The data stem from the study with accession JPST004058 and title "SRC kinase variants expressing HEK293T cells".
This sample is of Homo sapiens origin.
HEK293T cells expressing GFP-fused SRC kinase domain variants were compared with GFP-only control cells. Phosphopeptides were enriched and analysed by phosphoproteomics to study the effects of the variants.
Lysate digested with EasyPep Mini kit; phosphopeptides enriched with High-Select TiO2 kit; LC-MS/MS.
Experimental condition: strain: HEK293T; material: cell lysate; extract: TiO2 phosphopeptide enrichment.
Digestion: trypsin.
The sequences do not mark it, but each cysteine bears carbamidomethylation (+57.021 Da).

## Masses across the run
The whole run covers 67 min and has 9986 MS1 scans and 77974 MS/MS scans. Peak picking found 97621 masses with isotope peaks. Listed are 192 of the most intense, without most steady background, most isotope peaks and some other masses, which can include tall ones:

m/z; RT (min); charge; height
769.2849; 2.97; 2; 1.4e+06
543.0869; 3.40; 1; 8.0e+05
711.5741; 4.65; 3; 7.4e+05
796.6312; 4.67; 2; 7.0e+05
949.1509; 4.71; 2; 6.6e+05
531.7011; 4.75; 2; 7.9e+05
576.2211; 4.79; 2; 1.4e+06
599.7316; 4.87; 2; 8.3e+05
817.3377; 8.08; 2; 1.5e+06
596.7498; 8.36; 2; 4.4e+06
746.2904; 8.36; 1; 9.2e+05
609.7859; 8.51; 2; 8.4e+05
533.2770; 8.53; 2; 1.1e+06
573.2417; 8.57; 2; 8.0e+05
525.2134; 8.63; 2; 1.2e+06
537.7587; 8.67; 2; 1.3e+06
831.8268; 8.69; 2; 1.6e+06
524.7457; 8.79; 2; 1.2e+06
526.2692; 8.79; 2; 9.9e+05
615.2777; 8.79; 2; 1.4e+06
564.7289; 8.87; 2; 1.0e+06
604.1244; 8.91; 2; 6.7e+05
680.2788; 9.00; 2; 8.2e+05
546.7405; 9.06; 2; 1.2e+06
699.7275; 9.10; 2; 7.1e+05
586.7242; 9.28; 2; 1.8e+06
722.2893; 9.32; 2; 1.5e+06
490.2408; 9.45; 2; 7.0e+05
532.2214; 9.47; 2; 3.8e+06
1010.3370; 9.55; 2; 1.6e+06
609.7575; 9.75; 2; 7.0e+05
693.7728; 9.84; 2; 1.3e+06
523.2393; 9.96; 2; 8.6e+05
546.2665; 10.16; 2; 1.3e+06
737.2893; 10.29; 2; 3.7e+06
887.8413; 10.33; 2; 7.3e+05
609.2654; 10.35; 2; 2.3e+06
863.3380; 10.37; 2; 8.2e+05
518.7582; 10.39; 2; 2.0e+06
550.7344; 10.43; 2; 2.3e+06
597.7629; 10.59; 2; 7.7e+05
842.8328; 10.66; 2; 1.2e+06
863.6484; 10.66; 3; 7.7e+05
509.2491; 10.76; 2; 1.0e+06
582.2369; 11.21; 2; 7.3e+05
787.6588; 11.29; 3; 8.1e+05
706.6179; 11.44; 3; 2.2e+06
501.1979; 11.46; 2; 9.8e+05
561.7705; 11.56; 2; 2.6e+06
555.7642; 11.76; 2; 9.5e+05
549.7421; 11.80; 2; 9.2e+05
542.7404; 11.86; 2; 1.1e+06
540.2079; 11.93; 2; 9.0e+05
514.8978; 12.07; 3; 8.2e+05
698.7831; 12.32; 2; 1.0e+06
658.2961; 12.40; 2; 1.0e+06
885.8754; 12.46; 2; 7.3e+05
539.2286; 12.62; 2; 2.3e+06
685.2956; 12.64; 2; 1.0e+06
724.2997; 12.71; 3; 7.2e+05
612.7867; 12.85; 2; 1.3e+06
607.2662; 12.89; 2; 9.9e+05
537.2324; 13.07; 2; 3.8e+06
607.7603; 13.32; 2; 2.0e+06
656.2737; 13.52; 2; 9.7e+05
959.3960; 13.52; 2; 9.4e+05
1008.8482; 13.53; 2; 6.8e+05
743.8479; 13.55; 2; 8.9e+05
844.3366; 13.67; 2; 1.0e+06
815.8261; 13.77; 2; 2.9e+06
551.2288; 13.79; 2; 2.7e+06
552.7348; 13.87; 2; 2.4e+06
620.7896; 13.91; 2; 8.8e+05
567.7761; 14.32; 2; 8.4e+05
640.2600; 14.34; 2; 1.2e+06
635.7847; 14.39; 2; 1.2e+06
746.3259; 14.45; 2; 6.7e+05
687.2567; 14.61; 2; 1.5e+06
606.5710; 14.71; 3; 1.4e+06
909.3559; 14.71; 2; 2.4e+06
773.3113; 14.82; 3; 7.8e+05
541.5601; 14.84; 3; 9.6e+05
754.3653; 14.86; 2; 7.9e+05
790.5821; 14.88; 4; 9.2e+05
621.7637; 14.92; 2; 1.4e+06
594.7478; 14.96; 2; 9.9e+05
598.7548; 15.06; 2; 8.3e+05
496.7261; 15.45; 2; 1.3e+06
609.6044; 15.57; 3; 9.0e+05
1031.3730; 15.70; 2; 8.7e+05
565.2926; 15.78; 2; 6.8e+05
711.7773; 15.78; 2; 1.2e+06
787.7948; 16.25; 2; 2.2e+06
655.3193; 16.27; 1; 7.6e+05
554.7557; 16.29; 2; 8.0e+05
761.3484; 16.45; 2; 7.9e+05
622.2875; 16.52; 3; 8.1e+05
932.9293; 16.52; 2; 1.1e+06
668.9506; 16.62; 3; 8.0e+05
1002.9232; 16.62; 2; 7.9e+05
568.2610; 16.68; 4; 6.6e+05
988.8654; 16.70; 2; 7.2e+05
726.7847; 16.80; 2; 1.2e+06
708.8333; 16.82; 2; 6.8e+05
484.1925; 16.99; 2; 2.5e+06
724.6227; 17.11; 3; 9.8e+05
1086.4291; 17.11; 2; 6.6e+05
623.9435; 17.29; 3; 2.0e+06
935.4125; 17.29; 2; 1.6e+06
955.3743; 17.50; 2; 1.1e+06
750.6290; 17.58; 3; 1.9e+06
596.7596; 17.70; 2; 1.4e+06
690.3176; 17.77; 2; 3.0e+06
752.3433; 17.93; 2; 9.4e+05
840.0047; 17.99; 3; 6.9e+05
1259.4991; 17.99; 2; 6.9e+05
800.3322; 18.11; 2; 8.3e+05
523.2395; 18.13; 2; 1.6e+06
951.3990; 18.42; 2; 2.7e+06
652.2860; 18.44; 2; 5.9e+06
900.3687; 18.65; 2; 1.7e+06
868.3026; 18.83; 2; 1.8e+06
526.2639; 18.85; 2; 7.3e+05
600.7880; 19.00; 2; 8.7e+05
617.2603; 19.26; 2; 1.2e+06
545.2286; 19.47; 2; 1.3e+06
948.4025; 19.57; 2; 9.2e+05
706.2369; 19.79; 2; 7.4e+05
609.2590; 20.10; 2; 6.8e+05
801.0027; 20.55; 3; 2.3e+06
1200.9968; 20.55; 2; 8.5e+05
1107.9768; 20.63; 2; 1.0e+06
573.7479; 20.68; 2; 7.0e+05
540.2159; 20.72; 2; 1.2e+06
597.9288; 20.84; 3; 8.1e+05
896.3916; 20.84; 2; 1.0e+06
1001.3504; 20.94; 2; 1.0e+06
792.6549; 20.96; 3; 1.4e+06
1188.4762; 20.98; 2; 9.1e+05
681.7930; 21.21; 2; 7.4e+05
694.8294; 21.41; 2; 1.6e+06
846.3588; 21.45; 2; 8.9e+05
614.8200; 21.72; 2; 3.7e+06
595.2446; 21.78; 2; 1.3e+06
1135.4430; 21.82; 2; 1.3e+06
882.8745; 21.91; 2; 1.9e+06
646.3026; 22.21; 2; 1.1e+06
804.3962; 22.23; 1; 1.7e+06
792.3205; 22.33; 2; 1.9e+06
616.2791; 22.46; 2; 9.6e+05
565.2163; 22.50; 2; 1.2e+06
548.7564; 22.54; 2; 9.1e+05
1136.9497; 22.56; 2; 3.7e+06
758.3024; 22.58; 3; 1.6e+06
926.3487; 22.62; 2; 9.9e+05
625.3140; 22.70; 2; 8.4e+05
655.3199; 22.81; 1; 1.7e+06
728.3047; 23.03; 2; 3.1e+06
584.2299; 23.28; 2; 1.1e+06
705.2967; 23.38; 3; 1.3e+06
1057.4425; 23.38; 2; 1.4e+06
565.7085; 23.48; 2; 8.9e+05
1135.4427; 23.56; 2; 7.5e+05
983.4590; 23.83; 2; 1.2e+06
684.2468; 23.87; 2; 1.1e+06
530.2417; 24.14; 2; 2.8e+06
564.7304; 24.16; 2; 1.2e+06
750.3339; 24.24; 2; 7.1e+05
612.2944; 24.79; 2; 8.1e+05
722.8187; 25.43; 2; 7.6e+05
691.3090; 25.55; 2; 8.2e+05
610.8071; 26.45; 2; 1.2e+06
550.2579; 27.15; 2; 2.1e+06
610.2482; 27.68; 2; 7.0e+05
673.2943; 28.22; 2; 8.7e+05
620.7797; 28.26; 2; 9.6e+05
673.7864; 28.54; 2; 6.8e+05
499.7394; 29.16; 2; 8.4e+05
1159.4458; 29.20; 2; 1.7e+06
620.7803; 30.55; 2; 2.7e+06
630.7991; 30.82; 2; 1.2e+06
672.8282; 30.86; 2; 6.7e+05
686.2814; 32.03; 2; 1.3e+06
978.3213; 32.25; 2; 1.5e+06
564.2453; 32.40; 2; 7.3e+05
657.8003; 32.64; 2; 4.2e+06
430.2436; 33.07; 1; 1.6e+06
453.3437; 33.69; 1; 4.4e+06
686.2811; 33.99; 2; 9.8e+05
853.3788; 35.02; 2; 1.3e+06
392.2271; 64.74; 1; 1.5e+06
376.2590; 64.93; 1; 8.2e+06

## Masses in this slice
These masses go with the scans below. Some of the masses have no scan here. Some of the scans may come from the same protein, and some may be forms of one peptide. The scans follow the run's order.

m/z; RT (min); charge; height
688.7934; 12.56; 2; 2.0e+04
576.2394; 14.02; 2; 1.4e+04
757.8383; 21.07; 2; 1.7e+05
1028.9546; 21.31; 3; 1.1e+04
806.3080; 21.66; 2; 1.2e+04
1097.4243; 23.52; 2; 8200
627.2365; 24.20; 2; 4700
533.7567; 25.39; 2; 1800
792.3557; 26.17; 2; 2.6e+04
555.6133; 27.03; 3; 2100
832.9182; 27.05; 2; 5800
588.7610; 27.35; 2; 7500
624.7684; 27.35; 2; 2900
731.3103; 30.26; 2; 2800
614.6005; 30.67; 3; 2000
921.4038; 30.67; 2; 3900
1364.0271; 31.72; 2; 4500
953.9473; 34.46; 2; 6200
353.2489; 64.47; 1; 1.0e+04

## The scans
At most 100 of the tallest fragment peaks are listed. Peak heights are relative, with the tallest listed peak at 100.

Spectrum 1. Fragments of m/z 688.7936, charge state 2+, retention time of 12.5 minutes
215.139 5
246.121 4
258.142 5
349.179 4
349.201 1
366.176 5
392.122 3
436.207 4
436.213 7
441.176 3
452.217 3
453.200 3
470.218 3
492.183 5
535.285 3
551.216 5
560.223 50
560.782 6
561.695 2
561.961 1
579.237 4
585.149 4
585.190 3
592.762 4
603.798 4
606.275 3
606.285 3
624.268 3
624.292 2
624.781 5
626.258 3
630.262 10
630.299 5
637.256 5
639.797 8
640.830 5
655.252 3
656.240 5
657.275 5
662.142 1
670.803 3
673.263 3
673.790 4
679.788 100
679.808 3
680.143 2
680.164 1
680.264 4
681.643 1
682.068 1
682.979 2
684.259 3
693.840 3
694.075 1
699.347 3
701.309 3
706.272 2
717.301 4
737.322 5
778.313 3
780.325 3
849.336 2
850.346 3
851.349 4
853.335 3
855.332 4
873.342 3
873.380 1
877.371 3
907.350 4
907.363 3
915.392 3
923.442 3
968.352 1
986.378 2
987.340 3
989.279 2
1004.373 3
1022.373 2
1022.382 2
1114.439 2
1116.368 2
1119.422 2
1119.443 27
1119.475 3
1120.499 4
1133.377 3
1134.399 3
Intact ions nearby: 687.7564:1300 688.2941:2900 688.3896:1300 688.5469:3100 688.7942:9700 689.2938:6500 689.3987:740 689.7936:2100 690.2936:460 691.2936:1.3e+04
Possible peptides:
  EKPDEY(ph)VSSSR, high
Source protein: BRD4-interacting chromatin-remodeling complex-associated protein (BICRA, Q9NZM4)
Peak identities: 349.179: y3, 436.213: y4, 535.285: y5, 778.313: y6, 907.350: y7, 1022.382: y8, 1119.443: y9, 560.223: y9(2+), 624.268: y10(2+), 258.142: b2, 470.218: b4, 1004.373: y8-H2O, 551.216: y9-H2O(2+), 452.217: b4-H2O, 453.200: b4-NH3, 639.797: precursor-H3PO4(2+), 679.788: precursor-H2O(2+), 680.264: precursor-NH3(2+)

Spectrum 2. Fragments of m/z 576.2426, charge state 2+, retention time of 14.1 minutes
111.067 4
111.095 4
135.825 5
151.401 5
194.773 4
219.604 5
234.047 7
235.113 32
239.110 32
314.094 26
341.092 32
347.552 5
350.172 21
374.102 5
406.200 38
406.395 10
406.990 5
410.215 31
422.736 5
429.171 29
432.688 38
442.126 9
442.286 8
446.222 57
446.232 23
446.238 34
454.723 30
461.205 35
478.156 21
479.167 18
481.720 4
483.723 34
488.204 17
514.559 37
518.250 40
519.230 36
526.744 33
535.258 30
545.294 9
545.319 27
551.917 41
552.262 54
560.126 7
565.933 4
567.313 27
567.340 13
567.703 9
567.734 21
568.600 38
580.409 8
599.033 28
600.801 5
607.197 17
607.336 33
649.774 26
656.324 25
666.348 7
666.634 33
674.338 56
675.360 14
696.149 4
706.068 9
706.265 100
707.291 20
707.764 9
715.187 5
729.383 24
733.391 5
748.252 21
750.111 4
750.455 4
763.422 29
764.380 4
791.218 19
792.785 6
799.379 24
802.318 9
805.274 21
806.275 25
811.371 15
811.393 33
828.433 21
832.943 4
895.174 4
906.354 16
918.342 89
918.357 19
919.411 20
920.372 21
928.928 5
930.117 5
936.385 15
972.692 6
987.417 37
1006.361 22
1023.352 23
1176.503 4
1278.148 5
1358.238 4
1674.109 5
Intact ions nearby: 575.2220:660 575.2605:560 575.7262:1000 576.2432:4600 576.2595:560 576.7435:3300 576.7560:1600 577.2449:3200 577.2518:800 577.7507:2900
Possible peptides:
  Y(ph)PHEVPDSK, high
Source protein: MAX gene-associated protein (MGA, Q8IWI9)
Peak identities: 446.222: y4, 545.294: y5, 674.338: y6, 811.393: y7, 406.200: y7(2+), 454.723: y8(2+), 341.092: b2, 478.156: b3, 607.197: b4, 706.265: b5, 918.342: b7, 656.324: y6-H2O, 567.734: precursor-NH3(2+)

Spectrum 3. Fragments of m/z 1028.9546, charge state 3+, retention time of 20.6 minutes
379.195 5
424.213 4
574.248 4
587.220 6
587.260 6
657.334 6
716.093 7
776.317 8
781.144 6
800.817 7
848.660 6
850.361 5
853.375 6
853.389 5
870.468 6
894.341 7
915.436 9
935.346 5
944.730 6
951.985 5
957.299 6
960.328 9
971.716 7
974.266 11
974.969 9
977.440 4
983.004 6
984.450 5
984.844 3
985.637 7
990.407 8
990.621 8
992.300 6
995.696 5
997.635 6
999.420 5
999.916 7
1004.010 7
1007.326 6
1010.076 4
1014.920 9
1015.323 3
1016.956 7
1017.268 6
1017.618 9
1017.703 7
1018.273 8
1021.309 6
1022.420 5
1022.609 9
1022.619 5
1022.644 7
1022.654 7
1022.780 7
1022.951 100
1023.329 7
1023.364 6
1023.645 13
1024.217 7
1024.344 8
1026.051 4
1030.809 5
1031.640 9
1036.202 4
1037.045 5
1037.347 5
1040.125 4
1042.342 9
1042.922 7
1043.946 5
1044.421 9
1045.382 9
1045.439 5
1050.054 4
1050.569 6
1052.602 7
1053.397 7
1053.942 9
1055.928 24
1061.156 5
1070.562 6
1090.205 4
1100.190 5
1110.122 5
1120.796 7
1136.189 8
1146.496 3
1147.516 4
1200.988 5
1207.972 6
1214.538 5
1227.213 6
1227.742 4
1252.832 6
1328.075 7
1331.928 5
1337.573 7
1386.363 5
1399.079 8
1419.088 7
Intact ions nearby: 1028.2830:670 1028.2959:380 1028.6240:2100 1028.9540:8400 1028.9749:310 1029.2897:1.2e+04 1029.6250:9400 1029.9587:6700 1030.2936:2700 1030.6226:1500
Possible peptides: unknown

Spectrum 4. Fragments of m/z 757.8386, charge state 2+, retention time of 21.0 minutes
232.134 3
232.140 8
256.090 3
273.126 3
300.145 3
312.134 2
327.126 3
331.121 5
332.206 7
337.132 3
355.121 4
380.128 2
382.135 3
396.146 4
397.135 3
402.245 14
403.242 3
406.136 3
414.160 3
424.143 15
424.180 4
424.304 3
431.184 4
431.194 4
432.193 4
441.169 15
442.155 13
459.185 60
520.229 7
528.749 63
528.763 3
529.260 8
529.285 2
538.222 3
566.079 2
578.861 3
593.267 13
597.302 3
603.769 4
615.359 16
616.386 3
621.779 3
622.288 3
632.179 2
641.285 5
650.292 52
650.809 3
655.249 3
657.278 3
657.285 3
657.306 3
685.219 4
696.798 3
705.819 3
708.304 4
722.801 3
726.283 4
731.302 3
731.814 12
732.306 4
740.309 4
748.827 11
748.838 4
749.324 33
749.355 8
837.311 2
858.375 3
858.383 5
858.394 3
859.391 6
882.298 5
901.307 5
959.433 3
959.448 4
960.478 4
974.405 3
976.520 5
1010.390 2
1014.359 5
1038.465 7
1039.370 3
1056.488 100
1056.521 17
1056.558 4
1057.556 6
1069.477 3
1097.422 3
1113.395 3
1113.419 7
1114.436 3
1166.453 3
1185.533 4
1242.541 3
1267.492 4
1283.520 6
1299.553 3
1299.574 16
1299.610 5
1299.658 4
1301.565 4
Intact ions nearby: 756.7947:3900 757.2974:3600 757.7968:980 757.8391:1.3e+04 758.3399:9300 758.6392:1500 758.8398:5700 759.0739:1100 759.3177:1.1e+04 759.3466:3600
Possible peptides:
  SQGGEPTY(ph)NVAVGR, high
Source protein: Profilin-2 (PFN2, P35080)
Peak identities: 232.140: y2, 402.245: y4, 615.359: y6, 858.383: y7, 959.433: y8, 1056.488: y9, 528.749: y9(2+), 1185.533: y10, 593.267: y10(2+), 1242.541: y11, 621.779: y11(2+), 1299.574: y12, 650.292: y12(2+), 459.185: b5, 657.285: b7, 1014.359: b9, 1113.419: b10, 1283.520: b12, 1038.465: y9-H2O, 520.229: y9-NH3(2+), 641.285: y12-H2O(2+), 705.819: y13-NH3(2+), 256.090: b3-NH3, 312.134: b4-H2O, 441.169: b5-H2O, 442.155: b5-NH3, 538.222: b6-H2O, 882.298: b8-H2O, 1166.453: b11-H2O, 748.827: precursor-H2O(2+), 749.324: precursor-NH3(2+), 655.249: int PTY(ph)NV, 726.283: int PTY(ph)NVA, 859.391: y7 M+1

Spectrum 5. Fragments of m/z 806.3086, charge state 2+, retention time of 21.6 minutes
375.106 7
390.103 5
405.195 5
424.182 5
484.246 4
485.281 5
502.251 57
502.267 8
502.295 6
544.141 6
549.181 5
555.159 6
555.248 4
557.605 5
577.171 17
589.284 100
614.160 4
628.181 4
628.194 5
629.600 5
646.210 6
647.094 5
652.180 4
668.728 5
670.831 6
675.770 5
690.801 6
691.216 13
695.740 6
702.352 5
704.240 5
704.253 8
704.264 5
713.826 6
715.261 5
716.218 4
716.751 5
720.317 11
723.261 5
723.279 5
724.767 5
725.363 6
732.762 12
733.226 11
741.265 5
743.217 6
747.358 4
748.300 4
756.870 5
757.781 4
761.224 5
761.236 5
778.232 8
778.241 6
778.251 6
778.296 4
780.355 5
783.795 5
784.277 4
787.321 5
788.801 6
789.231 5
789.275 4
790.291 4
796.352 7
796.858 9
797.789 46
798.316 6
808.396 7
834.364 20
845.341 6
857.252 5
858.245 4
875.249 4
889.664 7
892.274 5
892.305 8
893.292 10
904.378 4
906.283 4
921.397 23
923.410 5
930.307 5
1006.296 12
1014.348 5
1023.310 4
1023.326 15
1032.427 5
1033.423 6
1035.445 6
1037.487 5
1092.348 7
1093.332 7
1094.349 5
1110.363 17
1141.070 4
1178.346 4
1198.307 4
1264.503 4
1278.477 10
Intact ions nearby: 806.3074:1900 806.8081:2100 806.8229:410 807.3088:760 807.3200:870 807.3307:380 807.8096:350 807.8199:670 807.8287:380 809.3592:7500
Possible peptides:
  FGEY(ph)NSNMSPEEK, high
Source protein: Nucleolar protein 14 (NOP14, P78316)
Peak identities: 405.195: y3, 502.251: y4, 589.284: y5, 720.317: y6, 834.364: y7, 921.397: y8, 1035.445: y9, 1278.477: y10, 704.264: y11(2+), 732.762: y12(2+), 577.171: b4, 691.216: b5, 778.241: b6, 892.274: b7, 1023.326: b8, 1110.363: b9, 484.246: y4-H2O, 904.378: y8-NH3, 695.740: y11-NH3(2+), 761.224: b6-NH3, 875.249: b7-NH3, 1006.296: b8-NH3, 1092.348: b9-H2O, 1093.332: b9-NH3, 797.789: precursor-NH3(2+), 544.141: int GEY(ph)N

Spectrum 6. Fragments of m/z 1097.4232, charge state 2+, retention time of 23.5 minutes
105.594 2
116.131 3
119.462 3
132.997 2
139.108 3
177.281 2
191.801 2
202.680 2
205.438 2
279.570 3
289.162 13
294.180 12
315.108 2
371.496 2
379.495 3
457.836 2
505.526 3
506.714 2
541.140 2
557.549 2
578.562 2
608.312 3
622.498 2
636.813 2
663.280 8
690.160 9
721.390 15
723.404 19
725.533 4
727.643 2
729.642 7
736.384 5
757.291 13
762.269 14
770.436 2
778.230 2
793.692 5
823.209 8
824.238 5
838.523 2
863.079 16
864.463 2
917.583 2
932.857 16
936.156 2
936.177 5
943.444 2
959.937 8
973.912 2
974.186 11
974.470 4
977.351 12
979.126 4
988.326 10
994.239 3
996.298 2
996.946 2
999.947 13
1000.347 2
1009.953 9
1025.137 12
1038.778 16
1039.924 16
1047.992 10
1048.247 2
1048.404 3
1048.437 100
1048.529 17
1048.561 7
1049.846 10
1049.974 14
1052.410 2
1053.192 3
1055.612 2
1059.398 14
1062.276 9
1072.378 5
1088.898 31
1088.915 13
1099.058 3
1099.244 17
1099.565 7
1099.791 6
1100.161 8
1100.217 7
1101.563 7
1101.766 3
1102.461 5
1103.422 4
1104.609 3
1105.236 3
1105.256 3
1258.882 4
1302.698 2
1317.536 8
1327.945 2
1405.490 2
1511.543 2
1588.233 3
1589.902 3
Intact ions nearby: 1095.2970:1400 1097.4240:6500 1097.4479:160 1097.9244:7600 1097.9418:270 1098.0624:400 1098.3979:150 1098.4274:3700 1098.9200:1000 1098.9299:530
Possible peptides:
  NKPGPNIES(ph)GNEDDDAS(ph)FK, fairly high
Source protein: Eukaryotic translation initiation factor 5B (EIF5B, O60841)
Peak identities: 294.180: y2, 762.269: y6, 608.312: b6, 721.390: b7, 1317.536: b12, 988.326: y8-H2O, 1048.437: precursor-H3PO4(2+), 1088.915: precursor-NH3(2+)

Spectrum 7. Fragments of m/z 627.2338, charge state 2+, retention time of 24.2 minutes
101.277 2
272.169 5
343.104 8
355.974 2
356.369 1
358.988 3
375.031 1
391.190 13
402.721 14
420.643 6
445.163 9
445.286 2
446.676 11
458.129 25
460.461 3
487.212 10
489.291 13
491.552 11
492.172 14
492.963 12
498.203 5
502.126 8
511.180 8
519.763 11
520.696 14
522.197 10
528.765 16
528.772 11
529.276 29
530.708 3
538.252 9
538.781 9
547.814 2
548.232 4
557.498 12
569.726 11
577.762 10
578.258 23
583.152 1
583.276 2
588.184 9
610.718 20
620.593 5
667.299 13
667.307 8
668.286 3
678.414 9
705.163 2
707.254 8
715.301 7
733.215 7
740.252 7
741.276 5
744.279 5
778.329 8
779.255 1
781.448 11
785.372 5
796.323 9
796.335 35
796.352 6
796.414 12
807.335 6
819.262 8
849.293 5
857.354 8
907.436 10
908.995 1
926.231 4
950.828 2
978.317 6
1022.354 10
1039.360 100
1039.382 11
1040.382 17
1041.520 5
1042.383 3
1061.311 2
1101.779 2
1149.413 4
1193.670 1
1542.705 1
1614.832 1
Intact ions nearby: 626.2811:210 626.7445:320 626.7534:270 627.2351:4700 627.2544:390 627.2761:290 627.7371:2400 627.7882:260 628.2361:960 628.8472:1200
Possible peptides:
  DVY(ph)EEFDEK, high
Source protein: DNA polymerase alpha catalytic subunit (POLA1, P09884)
Peak identities: 391.190: y3, 538.252: y4, 667.299: y5, 796.335: y6, 1039.360: y7, 569.726: y8(2+), 458.129: b3, 978.317: b7, 778.329: y6-H2O, 1022.354: y7-NH3, 511.180: y7-H2O(2+), 502.126: int Y(ph)EE

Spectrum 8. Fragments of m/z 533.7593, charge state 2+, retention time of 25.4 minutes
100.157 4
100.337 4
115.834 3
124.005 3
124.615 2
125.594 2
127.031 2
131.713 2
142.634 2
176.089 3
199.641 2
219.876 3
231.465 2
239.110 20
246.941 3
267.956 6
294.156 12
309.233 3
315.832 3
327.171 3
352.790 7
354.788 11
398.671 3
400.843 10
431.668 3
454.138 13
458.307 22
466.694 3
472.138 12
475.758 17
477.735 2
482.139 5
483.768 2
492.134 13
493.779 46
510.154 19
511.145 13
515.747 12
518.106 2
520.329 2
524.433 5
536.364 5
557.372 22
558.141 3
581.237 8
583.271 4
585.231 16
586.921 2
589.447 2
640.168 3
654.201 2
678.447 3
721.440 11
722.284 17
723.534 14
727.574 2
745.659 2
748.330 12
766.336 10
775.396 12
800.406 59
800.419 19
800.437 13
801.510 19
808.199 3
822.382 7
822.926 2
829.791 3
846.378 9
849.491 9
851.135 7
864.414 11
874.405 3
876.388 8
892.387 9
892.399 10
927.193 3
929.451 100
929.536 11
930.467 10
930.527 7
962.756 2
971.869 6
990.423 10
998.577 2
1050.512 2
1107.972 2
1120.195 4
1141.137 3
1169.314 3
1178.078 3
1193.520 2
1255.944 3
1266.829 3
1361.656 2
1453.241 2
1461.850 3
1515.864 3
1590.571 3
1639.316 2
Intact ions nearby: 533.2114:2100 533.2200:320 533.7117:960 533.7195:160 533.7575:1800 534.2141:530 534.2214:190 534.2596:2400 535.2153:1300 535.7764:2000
Possible peptides:
  HEY(ph)VLAVR, high
Source protein: Transcriptional regulator ATRX (ATRX, P46100)
Peak identities: 458.307: y4, 557.372: y5, 800.406: y6, 929.451: y7, 722.284: b5, 892.399: b7, 492.134: b3-H2O, 239.110: a2, 482.139: a3, 585.231: int EY(ph)VL

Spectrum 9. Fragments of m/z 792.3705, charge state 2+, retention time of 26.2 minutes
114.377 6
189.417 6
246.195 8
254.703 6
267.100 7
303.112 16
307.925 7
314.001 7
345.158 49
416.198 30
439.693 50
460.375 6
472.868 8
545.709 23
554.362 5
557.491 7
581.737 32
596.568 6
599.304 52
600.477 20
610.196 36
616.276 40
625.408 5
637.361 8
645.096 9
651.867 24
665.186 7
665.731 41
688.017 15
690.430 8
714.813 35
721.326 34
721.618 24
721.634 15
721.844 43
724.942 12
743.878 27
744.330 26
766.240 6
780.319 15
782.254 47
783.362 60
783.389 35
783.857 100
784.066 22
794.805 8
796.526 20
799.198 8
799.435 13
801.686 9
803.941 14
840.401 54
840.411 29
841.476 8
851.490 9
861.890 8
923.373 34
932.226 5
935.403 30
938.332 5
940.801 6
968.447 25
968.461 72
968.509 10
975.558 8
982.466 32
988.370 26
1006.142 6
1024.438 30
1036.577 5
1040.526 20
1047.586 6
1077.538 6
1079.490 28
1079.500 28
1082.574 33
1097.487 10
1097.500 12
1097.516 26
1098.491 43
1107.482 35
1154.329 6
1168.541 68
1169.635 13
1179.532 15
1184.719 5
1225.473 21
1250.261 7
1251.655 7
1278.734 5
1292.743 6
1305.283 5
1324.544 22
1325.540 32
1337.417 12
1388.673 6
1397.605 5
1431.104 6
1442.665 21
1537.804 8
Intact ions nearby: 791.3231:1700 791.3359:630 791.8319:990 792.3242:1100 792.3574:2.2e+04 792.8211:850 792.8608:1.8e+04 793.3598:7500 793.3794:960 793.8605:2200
Possible peptides:
  AACIAEQY(ph)HTVLK, high
Source protein: Kinesin-like protein KIF20A (KIF20A, O95235)
Peak identities: 840.401: y6, 968.461: y7, 1097.500: y8, 1168.541: y9, 721.326: y11(2+), 303.112: b3, 416.198: b4, 616.276: b6, 744.330: b7, 1225.473: b10, 1324.544: b11, 1079.490: y8-H2O, 783.362: precursor-H2O(2+), 783.857: precursor-NH3(2+), 345.158: int ACI, 1325.540: b11 M+1

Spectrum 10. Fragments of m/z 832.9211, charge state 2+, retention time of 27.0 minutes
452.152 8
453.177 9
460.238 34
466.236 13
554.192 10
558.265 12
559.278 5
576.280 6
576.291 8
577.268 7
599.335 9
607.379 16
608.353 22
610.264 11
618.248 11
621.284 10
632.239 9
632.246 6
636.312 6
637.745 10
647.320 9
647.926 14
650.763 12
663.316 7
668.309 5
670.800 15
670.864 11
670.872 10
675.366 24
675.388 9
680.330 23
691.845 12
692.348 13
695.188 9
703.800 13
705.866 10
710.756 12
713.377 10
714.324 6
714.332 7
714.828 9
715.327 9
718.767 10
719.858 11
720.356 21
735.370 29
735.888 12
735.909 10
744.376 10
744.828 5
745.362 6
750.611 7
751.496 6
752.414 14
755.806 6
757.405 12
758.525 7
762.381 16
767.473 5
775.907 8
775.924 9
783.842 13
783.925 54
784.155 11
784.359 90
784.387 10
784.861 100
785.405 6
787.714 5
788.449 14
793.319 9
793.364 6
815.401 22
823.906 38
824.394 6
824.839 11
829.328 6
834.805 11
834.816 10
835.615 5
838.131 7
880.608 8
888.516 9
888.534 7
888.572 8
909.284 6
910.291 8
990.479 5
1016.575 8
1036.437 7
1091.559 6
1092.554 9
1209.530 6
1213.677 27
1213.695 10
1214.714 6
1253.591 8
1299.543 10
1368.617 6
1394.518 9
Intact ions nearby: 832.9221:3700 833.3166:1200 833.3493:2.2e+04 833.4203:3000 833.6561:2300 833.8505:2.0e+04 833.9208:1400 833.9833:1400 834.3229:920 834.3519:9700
Possible peptides:
  NLGS(ph)PTQVISKPESK, fairly high
Source protein: TERF1-interacting nuclear factor 2 (TINF2, Q9BSI4)
Peak identities: 460.238: y4, 675.366: y6, 788.449: y7, 1213.677: y11, 452.152: b4, 990.479: b9, 632.246: b6-H2O, 680.330: b7-H3PO4, 783.925: precursor-H3PO4(2+), 823.906: precursor-H2O(2+), 824.394: precursor-NH3(2+)

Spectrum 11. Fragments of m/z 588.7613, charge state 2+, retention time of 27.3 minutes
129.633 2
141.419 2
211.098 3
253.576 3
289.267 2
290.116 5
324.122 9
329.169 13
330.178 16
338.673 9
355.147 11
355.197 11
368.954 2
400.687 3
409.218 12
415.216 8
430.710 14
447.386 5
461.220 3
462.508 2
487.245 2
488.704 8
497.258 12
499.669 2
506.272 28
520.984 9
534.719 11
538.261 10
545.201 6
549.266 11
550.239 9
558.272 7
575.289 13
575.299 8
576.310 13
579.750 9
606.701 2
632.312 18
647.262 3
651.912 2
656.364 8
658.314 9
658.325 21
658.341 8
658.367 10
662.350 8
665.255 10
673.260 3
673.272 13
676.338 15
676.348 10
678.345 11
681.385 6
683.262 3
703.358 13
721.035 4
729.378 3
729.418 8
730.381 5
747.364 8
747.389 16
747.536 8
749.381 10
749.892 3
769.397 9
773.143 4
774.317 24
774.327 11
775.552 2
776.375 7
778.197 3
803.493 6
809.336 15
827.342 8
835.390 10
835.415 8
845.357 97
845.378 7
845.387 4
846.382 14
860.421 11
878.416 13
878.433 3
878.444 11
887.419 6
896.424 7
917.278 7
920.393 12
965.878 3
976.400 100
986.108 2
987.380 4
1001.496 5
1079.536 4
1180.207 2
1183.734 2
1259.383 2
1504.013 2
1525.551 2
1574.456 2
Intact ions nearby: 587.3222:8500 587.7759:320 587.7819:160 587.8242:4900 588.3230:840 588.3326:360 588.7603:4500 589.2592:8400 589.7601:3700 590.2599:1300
Possible peptides:
  SLMATS(ph)PAYR, high
Source protein: Zinc finger protein 608 (ZNF608, Q9ULD9)
Peak identities: 409.218: y3, 506.272: y4, 673.272: y5, 774.317: y6, 845.357: y7, 976.400: y8, 488.704: y8(2+), 575.289: y5-H3PO4, 676.338: y6-H3PO4, 338.673: y6-H3PO4(2+), 747.389: y7-H3PO4, 827.342: y7-H2O, 878.416: y8-H3PO4, 579.750: precursor-H2O(2+)

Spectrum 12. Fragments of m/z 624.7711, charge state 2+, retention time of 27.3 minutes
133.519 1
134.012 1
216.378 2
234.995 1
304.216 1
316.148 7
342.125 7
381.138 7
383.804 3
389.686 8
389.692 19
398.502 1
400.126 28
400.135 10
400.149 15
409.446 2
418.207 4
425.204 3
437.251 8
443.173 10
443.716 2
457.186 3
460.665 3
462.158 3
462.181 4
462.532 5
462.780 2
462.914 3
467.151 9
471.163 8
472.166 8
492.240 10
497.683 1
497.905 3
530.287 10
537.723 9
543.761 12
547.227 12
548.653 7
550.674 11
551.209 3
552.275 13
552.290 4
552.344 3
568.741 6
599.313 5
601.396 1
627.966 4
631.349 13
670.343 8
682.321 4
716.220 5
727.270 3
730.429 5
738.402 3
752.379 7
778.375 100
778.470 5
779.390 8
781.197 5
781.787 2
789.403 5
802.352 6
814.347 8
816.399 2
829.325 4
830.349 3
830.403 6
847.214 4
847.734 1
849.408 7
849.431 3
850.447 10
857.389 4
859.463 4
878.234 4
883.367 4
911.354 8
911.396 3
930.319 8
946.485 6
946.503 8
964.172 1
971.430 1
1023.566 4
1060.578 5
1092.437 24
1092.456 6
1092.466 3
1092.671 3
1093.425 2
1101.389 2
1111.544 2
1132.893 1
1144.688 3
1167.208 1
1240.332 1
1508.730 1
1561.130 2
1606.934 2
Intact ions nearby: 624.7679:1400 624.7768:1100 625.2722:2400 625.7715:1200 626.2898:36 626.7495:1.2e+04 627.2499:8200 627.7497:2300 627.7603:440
Possible peptides:
  GVY(ph)APEDVYR, high
Source protein: Centrosomal protein of 192 kDa (CEP192, Q8TEP8)
Peak identities: 437.251: y3, 552.275: y4, 778.375: y6, 389.692: y6(2+), 849.408: y7, 425.204: y7(2+), 1092.437: y8, 400.126: b3, 471.163: b4, 911.354: b8, 537.723: y8-H2O(2+)

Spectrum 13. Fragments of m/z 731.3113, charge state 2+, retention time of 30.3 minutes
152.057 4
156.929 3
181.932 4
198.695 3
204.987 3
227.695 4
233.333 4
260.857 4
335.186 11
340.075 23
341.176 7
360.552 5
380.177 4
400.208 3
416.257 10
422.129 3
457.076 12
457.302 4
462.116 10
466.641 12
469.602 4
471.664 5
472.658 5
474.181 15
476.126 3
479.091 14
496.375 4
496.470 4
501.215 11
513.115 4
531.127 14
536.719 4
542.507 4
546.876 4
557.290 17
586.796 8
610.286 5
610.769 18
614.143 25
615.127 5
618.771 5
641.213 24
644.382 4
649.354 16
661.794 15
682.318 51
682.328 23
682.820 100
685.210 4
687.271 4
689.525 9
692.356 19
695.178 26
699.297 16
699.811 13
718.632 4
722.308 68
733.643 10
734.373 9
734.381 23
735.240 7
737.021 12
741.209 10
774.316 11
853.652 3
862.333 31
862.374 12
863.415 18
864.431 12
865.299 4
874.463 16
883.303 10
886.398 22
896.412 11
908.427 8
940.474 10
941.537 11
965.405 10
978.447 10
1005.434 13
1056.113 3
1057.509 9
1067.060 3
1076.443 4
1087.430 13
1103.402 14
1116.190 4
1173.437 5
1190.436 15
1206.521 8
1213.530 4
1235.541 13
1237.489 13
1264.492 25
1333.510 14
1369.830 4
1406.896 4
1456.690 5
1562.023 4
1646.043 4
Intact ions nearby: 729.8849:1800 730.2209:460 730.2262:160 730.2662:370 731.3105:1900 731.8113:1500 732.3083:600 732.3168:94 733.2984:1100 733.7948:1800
Possible peptides:
  KMGS(ph)DEFDISPR, high
Source protein: MAX gene-associated protein (MGA, Q8IWI9)
Peak identities: 734.381: y6, 863.415: y7, 978.447: y8, 1333.510: y11, 1103.402: b9, 1190.436: b10, 1235.541: y11-H3PO4, 501.215: b5-H3PO4, 1005.434: b9-H3PO4, 682.318: precursor-H3PO4(2+), 722.308: precursor-H2O(2+)

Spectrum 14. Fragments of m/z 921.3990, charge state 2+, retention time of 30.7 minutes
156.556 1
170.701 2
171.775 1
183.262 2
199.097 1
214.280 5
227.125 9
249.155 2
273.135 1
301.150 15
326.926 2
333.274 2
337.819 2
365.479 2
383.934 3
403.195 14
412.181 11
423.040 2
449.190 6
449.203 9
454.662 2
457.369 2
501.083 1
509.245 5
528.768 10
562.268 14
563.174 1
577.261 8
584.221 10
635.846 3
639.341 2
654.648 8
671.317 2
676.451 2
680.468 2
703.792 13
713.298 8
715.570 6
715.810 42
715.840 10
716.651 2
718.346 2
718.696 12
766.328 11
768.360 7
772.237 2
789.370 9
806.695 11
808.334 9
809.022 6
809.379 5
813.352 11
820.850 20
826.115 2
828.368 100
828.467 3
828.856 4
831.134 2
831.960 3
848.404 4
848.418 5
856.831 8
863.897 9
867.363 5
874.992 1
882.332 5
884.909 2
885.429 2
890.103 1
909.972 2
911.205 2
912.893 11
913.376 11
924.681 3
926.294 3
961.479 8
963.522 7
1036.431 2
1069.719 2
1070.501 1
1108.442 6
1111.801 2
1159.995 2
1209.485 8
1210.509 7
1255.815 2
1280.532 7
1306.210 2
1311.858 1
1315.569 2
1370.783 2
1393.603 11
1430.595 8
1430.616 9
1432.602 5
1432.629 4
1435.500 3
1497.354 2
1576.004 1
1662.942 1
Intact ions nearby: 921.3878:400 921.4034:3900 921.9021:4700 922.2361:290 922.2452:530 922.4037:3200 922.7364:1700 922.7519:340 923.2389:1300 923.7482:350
Possible peptides:
  DAPQPY(ph)ELNTAINCR, high
Source protein: 7SK snRNA methylphosphate capping enzyme (MEPCE, Q7L2J0)
Peak identities: 449.190: y3, 562.268: y4, 848.404: y7, 961.479: y8, 1430.616: y11, 715.810: y11(2+), 828.368: y13(2+), 863.897: y14(2+), 412.181: b4, 509.245: b5, 1108.442: b9, 1209.485: b10, 1280.532: b11, 1393.603: b12, 1315.569: y10-H2O, 912.893: precursor-NH3(2+), 808.334: int PQPY(ph)EL

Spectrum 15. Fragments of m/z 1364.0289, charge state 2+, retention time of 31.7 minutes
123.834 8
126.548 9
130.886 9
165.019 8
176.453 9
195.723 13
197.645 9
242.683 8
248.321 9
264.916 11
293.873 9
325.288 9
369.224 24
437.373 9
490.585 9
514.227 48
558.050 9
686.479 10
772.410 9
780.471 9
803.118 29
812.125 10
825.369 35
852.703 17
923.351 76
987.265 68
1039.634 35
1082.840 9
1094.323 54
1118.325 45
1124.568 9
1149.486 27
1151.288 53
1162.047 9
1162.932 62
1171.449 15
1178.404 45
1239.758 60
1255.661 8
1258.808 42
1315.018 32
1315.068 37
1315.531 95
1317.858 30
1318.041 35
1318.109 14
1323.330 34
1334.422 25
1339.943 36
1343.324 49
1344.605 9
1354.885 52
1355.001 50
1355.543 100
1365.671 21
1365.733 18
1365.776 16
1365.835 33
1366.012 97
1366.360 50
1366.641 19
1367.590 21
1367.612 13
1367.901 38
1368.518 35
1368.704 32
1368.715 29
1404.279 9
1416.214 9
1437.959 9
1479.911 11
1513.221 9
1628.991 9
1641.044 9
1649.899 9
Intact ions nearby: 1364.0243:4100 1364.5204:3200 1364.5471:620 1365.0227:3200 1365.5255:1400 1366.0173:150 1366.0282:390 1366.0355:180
Possible peptides:
  AGEQQLS(ph)EPEDMEMEAGDTDDPPR, very low
  AGEQQLSEPEDMEMEAGDT(ph)DDPPR, very low
Localization is not certain.
Source protein: Ubiquitin carboxyl-terminal hydrolase 7 (USP7, Q93009), if the peptide is right
Peak identities, assuming the first: 369.224: y3, 1171.449: y20(2+), 514.227: b5, 923.351: b8, 1315.531: y12-NH3, 1162.932: y20-NH3(2+), 825.369: b8-H3PO4, 1315.018: precursor-H3PO4(2+), 1355.001: precursor-H2O(2+)

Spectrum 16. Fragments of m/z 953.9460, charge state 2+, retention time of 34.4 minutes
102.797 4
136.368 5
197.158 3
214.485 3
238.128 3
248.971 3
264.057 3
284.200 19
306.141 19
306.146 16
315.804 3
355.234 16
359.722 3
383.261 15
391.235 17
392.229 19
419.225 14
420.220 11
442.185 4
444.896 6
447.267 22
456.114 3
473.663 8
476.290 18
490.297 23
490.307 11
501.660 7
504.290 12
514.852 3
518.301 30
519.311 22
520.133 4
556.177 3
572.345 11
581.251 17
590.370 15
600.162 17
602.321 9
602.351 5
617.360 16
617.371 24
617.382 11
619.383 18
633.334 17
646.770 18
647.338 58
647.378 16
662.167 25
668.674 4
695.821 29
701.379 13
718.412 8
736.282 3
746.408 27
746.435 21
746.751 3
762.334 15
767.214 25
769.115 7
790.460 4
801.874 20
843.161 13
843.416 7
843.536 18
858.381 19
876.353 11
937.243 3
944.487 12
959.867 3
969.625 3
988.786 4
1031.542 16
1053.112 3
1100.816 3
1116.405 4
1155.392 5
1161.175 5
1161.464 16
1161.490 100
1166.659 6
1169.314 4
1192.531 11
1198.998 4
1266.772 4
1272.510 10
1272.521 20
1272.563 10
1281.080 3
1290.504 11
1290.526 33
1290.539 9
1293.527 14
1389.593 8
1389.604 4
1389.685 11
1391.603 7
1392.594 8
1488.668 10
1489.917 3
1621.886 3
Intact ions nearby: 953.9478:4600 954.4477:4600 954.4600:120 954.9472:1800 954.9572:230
Possible peptides:
  YAALVVEPTSDGNY(ph)VTK, fairly high
Source protein: DNA polymerase alpha catalytic subunit (POLA1, P09884)
Peak identities: 876.353: y7, 1161.490: y10, 581.251: y10(2+), 1290.526: y11, 1389.593: y12, 1488.668: y13, 306.146: b3, 419.225: b4, 518.301: b5, 617.371: b6, 746.408: b7, 1031.542: b10, 1272.510: y11-H2O, 391.235: a4, 490.307: a5, 718.412: a7, 284.200: int ALV, 355.234: int AALV

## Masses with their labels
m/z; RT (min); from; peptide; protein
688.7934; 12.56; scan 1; EKPDEY(ph)VSSSR; BICRA
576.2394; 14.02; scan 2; Y(ph)PHEVPDSK; MGA
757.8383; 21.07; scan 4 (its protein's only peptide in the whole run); SQGGEPTY(ph)NVAVGR; PFN2 (rests on one peptide)
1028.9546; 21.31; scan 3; unknown; -
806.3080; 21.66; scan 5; FGEY(ph)NSNMSPEEK; NOP14
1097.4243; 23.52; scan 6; NKPGPNIES(ph)GNEDDDAS(ph)FK; EIF5B
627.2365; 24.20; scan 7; DVY(ph)EEFDEK; POLA1
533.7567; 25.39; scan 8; HEY(ph)VLAVR; ATRX
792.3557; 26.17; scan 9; AACIAEQY(ph)HTVLK; KIF20A
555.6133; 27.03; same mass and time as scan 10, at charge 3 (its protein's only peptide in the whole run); NLGS(ph)PTQVISKPESK; TINF2 (rests on one peptide)
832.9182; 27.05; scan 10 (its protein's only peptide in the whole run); NLGS(ph)PTQVISKPESK; TINF2 (rests on one peptide)
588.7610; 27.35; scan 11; SLMATS(ph)PAYR; ZNF608
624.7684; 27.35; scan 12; GVY(ph)APEDVYR; CEP192
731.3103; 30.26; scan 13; KMGS(ph)DEFDISPR; MGA
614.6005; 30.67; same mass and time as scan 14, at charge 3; DAPQPY(ph)ELNTAINCR; MEPCE
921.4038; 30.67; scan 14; DAPQPY(ph)ELNTAINCR; MEPCE
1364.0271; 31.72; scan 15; AGEQQLS(ph)EPEDMEMEAGDTDDPPR (only a guess); USP7, if the peptide is right
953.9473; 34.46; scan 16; YAALVVEPTSDGNY(ph)VTK; POLA1
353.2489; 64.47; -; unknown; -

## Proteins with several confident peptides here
- Scans 2 and 13: 2 peptides of MAX gene-associated protein (MGA, Q8IWI9). These scans cover residues 2532-2543 and 2671-2679 of its 3065 residues.
- Scans 7 and 16: 2 peptides of DNA polymerase alpha catalytic subunit (POLA1, P09884). These scans cover residues 412-420 and 1055-1071 of its 1462 residues.